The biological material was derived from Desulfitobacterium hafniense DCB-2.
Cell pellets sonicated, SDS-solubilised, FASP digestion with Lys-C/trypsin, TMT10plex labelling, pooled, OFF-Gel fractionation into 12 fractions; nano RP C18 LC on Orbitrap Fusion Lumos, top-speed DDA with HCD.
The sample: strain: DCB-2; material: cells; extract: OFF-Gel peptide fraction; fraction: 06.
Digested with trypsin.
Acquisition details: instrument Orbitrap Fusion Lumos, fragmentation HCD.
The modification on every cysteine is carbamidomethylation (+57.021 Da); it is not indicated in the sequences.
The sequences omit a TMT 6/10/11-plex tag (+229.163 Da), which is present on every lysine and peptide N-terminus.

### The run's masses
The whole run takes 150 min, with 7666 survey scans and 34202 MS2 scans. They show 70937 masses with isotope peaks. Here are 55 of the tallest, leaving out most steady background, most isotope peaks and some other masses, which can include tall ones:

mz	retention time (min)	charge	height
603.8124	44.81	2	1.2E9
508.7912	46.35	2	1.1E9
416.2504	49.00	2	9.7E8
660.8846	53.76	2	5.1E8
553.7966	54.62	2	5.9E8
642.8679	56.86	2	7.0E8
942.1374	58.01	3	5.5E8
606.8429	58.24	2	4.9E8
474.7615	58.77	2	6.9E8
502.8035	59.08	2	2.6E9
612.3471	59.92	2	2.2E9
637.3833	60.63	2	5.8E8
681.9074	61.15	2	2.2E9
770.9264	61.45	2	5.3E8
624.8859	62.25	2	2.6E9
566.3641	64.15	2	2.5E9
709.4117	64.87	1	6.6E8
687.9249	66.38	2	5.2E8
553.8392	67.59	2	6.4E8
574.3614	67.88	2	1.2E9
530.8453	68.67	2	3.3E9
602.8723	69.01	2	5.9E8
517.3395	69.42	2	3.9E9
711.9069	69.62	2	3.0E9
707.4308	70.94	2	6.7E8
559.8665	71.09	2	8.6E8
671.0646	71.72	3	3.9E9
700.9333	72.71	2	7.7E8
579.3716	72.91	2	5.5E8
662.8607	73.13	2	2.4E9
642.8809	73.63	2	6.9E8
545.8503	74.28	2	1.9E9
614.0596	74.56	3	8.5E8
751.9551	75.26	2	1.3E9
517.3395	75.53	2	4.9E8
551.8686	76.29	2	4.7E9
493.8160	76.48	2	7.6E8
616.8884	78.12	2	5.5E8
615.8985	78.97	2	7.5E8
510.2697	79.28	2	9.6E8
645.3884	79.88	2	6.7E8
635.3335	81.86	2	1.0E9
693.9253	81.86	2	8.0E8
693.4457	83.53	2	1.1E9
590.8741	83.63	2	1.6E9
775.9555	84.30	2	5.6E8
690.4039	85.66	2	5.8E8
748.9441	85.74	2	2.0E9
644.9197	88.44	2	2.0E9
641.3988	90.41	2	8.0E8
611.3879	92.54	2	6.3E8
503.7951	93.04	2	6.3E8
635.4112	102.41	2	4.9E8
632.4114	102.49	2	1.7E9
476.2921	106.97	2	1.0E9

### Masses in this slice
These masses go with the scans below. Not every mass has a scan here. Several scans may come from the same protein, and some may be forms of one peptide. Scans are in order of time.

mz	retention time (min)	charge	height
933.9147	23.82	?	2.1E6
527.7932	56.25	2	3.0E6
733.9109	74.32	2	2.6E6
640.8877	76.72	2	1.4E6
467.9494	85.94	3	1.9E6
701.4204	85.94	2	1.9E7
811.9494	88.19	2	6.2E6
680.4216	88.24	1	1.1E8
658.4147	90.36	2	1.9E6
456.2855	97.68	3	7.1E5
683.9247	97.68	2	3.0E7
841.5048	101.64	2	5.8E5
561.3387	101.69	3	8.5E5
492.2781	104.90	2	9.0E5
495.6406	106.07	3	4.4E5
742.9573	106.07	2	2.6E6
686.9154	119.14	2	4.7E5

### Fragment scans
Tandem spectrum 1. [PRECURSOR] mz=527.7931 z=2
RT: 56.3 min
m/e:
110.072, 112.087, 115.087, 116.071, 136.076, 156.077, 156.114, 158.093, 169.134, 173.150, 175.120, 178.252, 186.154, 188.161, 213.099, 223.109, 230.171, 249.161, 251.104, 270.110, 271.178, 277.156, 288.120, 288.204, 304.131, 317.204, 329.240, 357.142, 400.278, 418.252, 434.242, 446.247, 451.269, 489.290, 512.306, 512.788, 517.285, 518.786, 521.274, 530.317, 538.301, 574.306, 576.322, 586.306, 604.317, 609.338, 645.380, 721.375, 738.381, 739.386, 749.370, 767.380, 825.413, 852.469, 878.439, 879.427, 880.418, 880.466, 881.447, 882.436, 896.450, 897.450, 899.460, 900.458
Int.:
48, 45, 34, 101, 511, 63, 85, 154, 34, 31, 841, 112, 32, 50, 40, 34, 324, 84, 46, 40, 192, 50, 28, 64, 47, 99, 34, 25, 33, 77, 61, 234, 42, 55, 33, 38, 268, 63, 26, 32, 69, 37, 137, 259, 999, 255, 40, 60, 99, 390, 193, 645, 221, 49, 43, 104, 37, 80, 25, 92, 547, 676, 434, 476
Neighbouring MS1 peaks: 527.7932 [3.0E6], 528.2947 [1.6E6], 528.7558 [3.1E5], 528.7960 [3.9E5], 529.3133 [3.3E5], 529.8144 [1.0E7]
Peak assignments:
- 175.12: y1
- 288.20: y2
- 451.27: y3
- 538.30: y4
- 609.34: y5
- 738.38: y6
- 317.20: b1
- 446.25: b2
- 517.29: b3
- 604.32: b4
- 767.38: b5
- 880.47: b6
- 158.09: y1-NH3
- 271.18: y2-NH3
- 434.24: y3-NH3
- 521.27: y4-NH3
- 586.31: b4-H2O
- 749.37: b5-H2O
- 418.25: a2
- 489.29: a3
- 576.32: a4
- 739.39: a5
- 852.47: a6
- 518.79: prec-H2O++
- 223.11: int. SY-CO
- 249.16: int. YI-CO
- 251.10: int. SY
- 270.11: int. EAS-H2O
- 277.16: int. YI
- 288.12: int. EAS
- 112.09: R-NH3 immonium
- 136.08: Y immonium
- 230.17: cleaved tag
Top candidate: SEASYIR, 99%
Protein: Metal dependent phosphohydrolase (Dhaf_4392, B8FVJ5)

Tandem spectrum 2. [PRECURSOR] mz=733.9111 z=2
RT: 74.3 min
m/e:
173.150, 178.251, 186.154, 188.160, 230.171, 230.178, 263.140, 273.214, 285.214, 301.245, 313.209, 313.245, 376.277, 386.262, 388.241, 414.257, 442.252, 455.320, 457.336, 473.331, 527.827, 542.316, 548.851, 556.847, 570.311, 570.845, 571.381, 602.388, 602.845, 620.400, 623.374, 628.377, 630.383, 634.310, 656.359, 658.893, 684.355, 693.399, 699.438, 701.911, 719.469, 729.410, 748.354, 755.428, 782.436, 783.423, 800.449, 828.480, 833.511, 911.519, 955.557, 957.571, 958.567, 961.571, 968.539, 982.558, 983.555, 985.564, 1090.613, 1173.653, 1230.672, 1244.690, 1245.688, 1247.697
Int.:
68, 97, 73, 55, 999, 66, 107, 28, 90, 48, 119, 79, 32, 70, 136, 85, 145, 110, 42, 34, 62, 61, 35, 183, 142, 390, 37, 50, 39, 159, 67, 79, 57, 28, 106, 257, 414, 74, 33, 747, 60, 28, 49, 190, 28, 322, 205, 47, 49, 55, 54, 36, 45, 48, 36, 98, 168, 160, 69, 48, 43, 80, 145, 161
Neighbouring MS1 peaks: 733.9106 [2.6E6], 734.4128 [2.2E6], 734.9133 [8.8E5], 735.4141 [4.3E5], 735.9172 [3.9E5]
Peak assignments:
- 263.14: y2
- 620.40: y3
- 719.47: y4
- 833.51: y5
- 961.57: y6
- 1090.61: y7
- 634.31: b3
- 748.35: b4
- 602.85: b6++
- 602.39: y3-H2O
- 442.25: b2-CH4SO
- 570.31: b3-CH4SO
- 684.36: b4-CH4SO
- 783.42: b5-CH4SO
- 701.91: prec-CH4SO++
- 230.17: cleaved tag
Top candidate: M[Oxidation]EQNVKPF, 90%
Protein: Uncharacterized protein (Dhaf_0837, B8FX14)

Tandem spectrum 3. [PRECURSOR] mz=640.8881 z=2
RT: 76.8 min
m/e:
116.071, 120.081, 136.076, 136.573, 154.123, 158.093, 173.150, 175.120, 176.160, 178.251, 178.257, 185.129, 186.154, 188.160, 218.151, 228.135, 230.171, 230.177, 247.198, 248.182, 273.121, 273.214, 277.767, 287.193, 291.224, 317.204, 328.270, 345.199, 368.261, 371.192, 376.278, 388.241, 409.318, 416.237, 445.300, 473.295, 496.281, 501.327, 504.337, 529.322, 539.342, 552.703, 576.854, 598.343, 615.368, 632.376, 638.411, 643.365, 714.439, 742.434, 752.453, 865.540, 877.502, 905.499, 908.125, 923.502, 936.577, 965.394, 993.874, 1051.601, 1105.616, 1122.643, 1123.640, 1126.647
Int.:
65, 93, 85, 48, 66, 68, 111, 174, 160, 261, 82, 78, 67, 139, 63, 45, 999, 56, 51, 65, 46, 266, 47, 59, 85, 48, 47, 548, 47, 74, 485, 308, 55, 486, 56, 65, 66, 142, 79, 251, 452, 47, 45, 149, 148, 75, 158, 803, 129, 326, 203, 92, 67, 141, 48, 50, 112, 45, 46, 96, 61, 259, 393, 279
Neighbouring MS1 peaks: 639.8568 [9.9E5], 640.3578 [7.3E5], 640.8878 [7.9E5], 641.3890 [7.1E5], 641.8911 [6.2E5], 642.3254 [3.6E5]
Peak assignments:
- 376.28: y1
- 539.34: y2
- 638.41: y3
- 752.45: y4
- 865.54: y5
- 936.58: y6
- 345.20: b1
- 416.24: b2
- 529.32: b3
- 643.37: b4
- 742.43: b5
- 905.50: b6
- 317.20: a1
- 388.24: a2
- 501.33: a3
- 615.37: a4
- 714.44: a5
- 877.50: a6
- 632.38: prec-NH3++
- 185.13: int. AL
- 228.14: int. LN
- 136.08: Y immonium
- 230.17: cleaved tag
Top candidate: DALNVYK, 99%
Protein: Transcriptional regulatory protein (Dhaf_4310, B8FUP5)

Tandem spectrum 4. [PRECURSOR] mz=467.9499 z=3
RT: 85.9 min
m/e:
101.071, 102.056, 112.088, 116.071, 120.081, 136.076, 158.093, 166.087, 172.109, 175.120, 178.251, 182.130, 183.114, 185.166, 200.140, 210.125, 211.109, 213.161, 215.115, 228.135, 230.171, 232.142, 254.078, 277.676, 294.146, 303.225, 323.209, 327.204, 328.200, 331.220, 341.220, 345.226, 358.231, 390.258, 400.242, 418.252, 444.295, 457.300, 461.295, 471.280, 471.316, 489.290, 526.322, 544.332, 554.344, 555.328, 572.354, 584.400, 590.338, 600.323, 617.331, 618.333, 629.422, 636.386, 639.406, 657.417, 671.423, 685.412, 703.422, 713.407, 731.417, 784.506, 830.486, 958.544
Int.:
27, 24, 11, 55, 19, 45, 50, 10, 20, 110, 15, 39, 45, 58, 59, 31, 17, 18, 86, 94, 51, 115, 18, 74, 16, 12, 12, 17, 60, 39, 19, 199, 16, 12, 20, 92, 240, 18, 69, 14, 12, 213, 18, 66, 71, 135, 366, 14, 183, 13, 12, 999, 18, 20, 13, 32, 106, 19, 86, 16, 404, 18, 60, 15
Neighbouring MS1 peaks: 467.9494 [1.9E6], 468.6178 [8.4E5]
Peak assignments:
- 175.12: y1
- 232.14: y2
- 345.23: y3
- 444.30: y4
- 572.35: y5
- 671.42: y6
- 784.51: y7
- 331.22: b1
- 418.25: b2
- 489.29: b3
- 618.33: b4
- 731.42: b5
- 830.49: b6
- 958.54: b7
- 158.09: y1-NH3
- 215.12: y2-NH3
- 328.20: y3-NH3
- 555.33: y5-NH3
- 400.24: b2-H2O
- 471.28: b3-H2O
- 600.32: b4-H2O
- 713.41: b5-H2O
- 303.23: a1
- 390.26: a2
- 461.30: a3
- 590.34: a4
- 703.42: a5
- 185.17: int. LV-CO
- 200.14: int. VQ-CO
- 213.16: int. LV
- 228.14: int. VQ
- 327.20: int. VQV
- 341.22: int. LVQ
- 101.07: Q immonium
- 102.06: E immonium
- 112.09: R-NH3 immonium
- 230.17: cleaved tag
Top candidate: TSAELVQVIGR, 99%
Protein: CRM domain-containing protein (Dhaf_4333, B8FUR8)

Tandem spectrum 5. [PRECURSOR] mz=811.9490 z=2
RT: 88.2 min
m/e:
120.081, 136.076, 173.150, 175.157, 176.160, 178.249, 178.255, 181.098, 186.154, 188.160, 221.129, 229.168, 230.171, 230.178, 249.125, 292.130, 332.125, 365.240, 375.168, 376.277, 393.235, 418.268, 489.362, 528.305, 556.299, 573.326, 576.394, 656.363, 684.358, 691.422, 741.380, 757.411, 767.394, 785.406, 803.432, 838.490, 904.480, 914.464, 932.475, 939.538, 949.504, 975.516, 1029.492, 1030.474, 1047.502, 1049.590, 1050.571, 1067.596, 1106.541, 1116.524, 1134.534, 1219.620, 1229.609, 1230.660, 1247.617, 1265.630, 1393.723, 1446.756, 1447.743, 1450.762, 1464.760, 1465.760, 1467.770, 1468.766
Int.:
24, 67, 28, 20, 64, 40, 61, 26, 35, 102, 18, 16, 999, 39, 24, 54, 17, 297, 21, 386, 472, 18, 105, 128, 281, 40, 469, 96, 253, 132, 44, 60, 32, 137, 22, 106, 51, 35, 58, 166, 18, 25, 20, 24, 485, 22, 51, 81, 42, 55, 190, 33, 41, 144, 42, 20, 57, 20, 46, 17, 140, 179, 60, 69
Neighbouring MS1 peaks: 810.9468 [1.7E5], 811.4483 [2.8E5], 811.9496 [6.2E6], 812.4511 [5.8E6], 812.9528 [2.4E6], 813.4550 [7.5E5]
Peak assignments:
- 376.28: y1
- 489.36: y2
- 576.39: y3
- 691.42: y4
- 838.49: y5
- 939.54: y6
- 1067.60: y7
- 1230.66: y8
- 393.24: b1
- 556.30: b2
- 684.36: b3
- 785.41: b4
- 932.48: b5
- 1047.50: b6
- 1134.53: b7
- 1247.62: b8
- 1049.59: y7-H2O
- 1050.57: y7-NH3
- 767.39: b4-H2O
- 914.46: b5-H2O
- 1029.49: b6-H2O
- 1030.47: b6-NH3
- 1116.52: b7-H2O
- 1229.61: b8-H2O
- 365.24: a1
- 528.31: a2
- 656.36: a3
- 757.41: a4
- 904.48: a5
- 1106.54: a7
- 1219.62: a8
- 803.43: prec-NH3++
- 221.13: int. TF-CO
- 249.13: int. TF
- 292.13: int. YQ
- 120.08: F immonium
- 136.08: Y immonium
- 230.17: cleaved tag
Top candidate: YYQTFDSIK, 99%
Protein: Homoserine O-acetyltransferase (metAA, B8FWT4)

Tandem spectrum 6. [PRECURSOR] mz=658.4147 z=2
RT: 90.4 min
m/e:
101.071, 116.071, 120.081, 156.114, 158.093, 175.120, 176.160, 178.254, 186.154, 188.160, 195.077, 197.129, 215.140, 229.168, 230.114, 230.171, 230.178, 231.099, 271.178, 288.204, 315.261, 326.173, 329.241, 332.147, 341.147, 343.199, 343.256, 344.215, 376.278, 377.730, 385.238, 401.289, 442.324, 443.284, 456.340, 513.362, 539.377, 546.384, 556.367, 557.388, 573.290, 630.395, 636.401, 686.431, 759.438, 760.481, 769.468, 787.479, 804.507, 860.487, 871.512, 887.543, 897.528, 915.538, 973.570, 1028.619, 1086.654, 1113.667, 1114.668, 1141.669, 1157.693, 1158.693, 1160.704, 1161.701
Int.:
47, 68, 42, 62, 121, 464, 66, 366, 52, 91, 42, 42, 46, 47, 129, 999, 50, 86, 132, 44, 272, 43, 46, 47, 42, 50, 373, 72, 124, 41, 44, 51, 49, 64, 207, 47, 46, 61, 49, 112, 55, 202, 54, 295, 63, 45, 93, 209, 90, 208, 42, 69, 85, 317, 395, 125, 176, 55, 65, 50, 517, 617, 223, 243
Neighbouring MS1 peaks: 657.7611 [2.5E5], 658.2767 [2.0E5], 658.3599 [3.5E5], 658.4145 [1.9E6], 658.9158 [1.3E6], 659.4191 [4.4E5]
Peak assignments:
- 175.12: y1
- 288.20: y2
- 401.29: y3
- 630.40: y5
- 759.44: y6
- 860.49: y7
- 973.57: y8
- 343.26: b1
- 456.34: b2
- 557.39: b3
- 686.43: b4
- 787.48: b5
- 915.54: b6
- 1028.62: b7
- 158.09: y1-NH3
- 271.18: y2-NH3
- 539.38: b3-H2O
- 769.47: b5-H2O
- 897.53: b6-H2O
- 315.26: a1
- 887.54: a6
- 197.13: int. IT-H2O
- 215.14: int. IT
- 230.11: int. TQ
- 231.10: int. TE
- 332.15: int. TET
- 343.20: int. TQI
- 101.07: Q immonium
- 230.17: cleaved tag
Top candidate: IITETQILR, 99%
Protein: Homoserine O-acetyltransferase (metAA, B8FWT4)

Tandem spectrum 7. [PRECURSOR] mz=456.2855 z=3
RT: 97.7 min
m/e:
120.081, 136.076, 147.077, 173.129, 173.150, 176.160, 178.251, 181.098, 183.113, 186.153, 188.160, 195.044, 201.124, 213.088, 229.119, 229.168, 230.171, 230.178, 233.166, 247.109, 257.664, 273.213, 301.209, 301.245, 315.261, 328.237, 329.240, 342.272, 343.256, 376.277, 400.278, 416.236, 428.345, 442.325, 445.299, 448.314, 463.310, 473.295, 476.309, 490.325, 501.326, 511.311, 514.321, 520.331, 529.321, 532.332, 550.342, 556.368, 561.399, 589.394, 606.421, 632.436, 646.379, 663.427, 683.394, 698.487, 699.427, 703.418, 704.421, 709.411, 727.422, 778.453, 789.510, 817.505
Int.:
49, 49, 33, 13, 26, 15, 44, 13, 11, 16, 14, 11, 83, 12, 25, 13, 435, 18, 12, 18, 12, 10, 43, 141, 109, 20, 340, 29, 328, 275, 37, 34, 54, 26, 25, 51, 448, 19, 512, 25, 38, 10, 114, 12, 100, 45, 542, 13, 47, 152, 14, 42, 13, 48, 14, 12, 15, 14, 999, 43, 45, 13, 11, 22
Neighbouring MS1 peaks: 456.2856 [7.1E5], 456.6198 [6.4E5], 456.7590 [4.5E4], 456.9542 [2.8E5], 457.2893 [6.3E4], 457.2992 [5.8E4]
Peak assignments:
- 376.28: y1
- 463.31: y2
- 550.34: y3
- 663.43: y4
- 778.45: y5
- 329.24: b1
- 476.31: b2
- 589.39: b3
- 704.42: b4
- 817.51: b5
- 445.30: y2-H2O
- 532.33: y3-H2O
- 301.25: a1
- 448.31: a2
- 561.40: a3
- 789.51: a5
- 173.13: int. IS-CO
- 183.11: int. IS-H2O
- 201.12: int. IS
- 229.12: int. ID
- 120.08: F immonium
- 230.17: cleaved tag
Top candidate: VFIDISSK, 99%
Protein: Uncharacterized protein (Dhaf_0837, B8FX14)

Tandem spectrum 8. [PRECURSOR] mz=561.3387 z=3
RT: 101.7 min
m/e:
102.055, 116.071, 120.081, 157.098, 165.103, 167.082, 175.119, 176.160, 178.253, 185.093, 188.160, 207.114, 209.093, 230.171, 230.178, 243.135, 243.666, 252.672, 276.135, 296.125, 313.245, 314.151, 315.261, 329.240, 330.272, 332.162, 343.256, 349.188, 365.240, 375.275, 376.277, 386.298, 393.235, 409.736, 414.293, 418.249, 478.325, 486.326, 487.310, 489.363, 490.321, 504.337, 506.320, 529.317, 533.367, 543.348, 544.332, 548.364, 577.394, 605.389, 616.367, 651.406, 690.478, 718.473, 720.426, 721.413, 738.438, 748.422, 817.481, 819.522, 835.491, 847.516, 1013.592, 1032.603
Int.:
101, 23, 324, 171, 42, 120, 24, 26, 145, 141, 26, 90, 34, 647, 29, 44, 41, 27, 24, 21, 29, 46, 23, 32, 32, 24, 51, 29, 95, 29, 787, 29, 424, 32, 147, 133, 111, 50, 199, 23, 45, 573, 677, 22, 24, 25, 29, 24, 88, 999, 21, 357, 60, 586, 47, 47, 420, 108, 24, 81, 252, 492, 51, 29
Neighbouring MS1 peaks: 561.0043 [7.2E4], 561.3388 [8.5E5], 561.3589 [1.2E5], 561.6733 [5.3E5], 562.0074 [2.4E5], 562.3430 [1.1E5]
Peak assignments:
- 376.28: y1
- 504.34: y2
- 252.67: y2++
- 651.41: y3
- 738.44: y4
- 835.49: y5
- 418.25: y5++
- 393.24: b1
- 506.32: b2
- 605.39: b3
- 718.47: b4
- 847.52: b5
- 486.33: y2-H2O
- 487.31: y2-NH3
- 720.43: y4-H2O
- 721.41: y4-NH3
- 817.48: y5-H2O
- 409.74: y5-NH3++
- 1013.59: b7-H2O
- 365.24: a1
- 478.33: a2
- 577.39: a3
- 690.48: a4
- 819.52: a5
- 157.10: int. PS-CO
- 167.08: int. PS-H2O
- 185.09: int. PS
- 243.14: int. LE
- 276.14: int. FQ
- 314.15: int. PSF-H2O
- 332.16: int. PSF
- 102.06: E immonium
- 120.08: F immonium
- 230.17: cleaved tag
Top candidate: YIVLEPSFQK, 99%
Protein: Uncharacterized protein (Dhaf_3125, B8G087)

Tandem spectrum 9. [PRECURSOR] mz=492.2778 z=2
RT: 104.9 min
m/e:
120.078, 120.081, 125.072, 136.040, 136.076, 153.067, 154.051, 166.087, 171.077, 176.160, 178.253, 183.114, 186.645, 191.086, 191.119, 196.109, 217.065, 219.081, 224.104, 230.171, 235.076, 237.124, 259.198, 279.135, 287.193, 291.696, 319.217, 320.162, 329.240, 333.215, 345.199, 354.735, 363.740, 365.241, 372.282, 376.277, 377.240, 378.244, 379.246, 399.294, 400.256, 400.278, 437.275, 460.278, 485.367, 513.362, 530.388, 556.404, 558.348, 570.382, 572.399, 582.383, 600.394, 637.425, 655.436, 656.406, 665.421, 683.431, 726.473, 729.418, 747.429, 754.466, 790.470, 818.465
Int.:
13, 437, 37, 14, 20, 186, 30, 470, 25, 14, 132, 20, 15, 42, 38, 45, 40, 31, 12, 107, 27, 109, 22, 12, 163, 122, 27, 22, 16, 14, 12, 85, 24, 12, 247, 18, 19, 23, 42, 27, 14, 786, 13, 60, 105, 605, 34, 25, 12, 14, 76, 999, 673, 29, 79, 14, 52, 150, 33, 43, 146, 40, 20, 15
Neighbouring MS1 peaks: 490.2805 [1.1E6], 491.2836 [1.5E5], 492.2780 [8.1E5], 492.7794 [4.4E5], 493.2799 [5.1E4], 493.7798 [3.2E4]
Peak assignments:
- 166.09: y1
- 237.12: y2
- 287.19: b1
- 400.28: b2
- 513.36: b3
- 600.39: b4
- 747.43: b5
- 818.47: b6
- 320.16: y3-CH4SO
- 582.38: b4-H2O
- 683.43: b5-CH4SO
- 729.42: b5-H2O
- 754.47: b6-CH4SO
- 259.20: a1
- 372.28: a2
- 485.37: a3
- 572.40: a4
- 790.47: a6
- 460.28: prec-CH4SO++
- 191.09: int. M[Oxidation]A-CO
- 217.07: int. SM[Oxidation]-H2O
- 219.08: int. M[Oxidation]A
- 235.08: int. SM[Oxidation]
- 120.08: F immonium
- 230.17: cleaved tag
Top candidate: GILSM[Oxidation]AF, 99%
Protein: Uncharacterized protein (Dhaf_3125, B8G087)

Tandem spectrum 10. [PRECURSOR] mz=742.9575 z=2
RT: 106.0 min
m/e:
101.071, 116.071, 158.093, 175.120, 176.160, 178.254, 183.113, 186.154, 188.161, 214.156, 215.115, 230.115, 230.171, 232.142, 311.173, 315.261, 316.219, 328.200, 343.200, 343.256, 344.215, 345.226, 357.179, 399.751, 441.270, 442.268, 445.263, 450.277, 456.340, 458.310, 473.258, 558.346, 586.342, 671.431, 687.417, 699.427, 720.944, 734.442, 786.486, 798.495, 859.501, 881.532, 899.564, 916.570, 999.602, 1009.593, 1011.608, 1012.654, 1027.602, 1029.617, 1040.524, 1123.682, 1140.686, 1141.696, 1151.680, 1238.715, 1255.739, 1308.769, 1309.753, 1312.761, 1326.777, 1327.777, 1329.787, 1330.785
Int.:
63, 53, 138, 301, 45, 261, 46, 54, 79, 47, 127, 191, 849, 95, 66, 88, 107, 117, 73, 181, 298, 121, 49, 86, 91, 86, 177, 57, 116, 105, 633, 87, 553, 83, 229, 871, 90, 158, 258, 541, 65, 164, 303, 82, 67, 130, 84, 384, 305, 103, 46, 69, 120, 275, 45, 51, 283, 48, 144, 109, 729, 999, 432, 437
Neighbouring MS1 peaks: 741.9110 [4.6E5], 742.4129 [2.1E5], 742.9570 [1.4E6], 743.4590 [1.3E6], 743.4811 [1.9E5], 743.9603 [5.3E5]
Peak assignments:
- 175.12: y1
- 232.14: y2
- 345.23: y3
- 458.31: y4
- 687.42: y6
- 786.49: y7
- 899.56: y8
- 1012.65: y9
- 1141.70: y10
- 344.22: b1
- 473.26: b2
- 586.34: b3
- 699.43: b4
- 798.50: b5
- 1027.60: b7
- 1140.69: b8
- 158.09: y1-NH3
- 215.12: y2-NH3
- 328.20: y3-NH3
- 1123.68: y10-H2O
- 881.53: b6-H2O
- 1009.59: b7-H2O
- 316.22: a1
- 445.26: a2
- 558.35: a3
- 671.43: a4
- 999.60: a7
- 734.44: prec-NH3++
- 230.12: int. TQ
- 343.20: int. TQI
- 442.27: int. LVTQ
- 101.07: Q immonium
- 230.17: cleaved tag
Top candidate: NELLVTQILGR, 99%
Protein: Radical SAM domain protein (Dhaf_4173, B8FTT9)

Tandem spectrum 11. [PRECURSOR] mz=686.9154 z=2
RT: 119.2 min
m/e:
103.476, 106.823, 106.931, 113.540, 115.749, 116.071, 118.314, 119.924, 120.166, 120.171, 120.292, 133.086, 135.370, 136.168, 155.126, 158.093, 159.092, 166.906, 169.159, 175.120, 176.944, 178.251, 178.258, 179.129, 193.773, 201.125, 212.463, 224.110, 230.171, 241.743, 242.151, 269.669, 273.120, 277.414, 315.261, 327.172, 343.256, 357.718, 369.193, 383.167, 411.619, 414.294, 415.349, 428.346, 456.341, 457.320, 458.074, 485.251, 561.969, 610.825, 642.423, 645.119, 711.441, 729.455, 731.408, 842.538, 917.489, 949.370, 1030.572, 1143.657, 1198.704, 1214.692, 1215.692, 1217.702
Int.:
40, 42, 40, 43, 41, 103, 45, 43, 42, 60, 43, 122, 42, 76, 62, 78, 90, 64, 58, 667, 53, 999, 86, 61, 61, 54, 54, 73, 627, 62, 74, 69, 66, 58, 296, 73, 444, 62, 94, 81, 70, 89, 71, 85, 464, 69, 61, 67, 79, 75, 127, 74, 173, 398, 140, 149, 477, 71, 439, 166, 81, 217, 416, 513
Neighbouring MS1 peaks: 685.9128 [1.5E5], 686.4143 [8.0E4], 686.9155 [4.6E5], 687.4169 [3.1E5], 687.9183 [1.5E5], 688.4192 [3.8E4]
Peak assignments:
- 175.12: y1
- 731.41: y6
- 917.49: y7
- 1030.57: y8
- 343.26: b1
- 456.34: b2
- 642.42: b3
- 729.46: b4
- 842.54: b5
- 1198.70: b8
- 158.09: y1-NH3
- 273.12: y2-NH3
- 711.44: b4-H2O
- 315.26: a1
- 428.35: a2
- 201.13: int. SI
- 242.15: int. LQ
- 159.09: W immonium
- 230.17: cleaved tag
Top candidate: LIWSILQDR, 99%
Protein: Uncharacterized protein (Dhaf_0837, B8FX14)

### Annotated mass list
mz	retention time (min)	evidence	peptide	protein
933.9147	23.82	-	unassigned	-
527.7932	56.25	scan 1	SEASYIR	Metal dependent phosphohydrolase (B8FVJ5)
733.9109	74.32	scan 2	M[Oxidation]EQNVKPF	Uncharacterized protein (B8FX14)
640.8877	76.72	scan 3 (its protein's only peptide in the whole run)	DALNVYK	Transcriptional regulatory protein (B8FUP5) (rests on one peptide)
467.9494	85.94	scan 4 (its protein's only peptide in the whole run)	TSAELVQVIGR	CRM domain-containing protein (B8FUR8) (rests on one peptide)
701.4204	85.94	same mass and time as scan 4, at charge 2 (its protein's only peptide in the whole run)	TSAELVQVIGR	CRM domain-containing protein (B8FUR8) (rests on one peptide)
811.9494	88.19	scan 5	YYQTFDSIK	metAA
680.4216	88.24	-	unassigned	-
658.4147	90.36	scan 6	IITETQILR	metAA
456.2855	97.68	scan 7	VFIDISSK	Uncharacterized protein (B8FX14)
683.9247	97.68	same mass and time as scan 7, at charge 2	VFIDISSK	Uncharacterized protein (B8FX14)
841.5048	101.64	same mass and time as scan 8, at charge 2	YIVLEPSFQK	Uncharacterized protein (B8G087)
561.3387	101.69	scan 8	YIVLEPSFQK	Uncharacterized protein (B8G087)
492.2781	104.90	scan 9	GILSM[Oxidation]AF	Uncharacterized protein (B8G087)
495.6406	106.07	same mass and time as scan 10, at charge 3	NELLVTQILGR	Radical SAM domain protein (B8FTT9)
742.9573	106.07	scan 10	NELLVTQILGR	Radical SAM domain protein (B8FTT9)
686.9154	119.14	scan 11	LIWSILQDR	Uncharacterized protein (B8FX14)

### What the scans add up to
- Scans 2, 7 and 11: 3 peptides of Uncharacterized protein (Dhaf_0837, B8FX14). These scans cover residues 1-8, 29-37 and 121-128 of its 234 residues.
- Scans 5 and 6: 2 peptides of Homoserine O-acetyltransferase (metAA, B8FWT4). These scans cover residues 48-56 and 88-96 of its 307 residues.
- Scans 8 and 9: 2 peptides of Uncharacterized protein (Dhaf_3125, B8G087). These scans cover residues 73-79 and 165-174 of its 197 residues.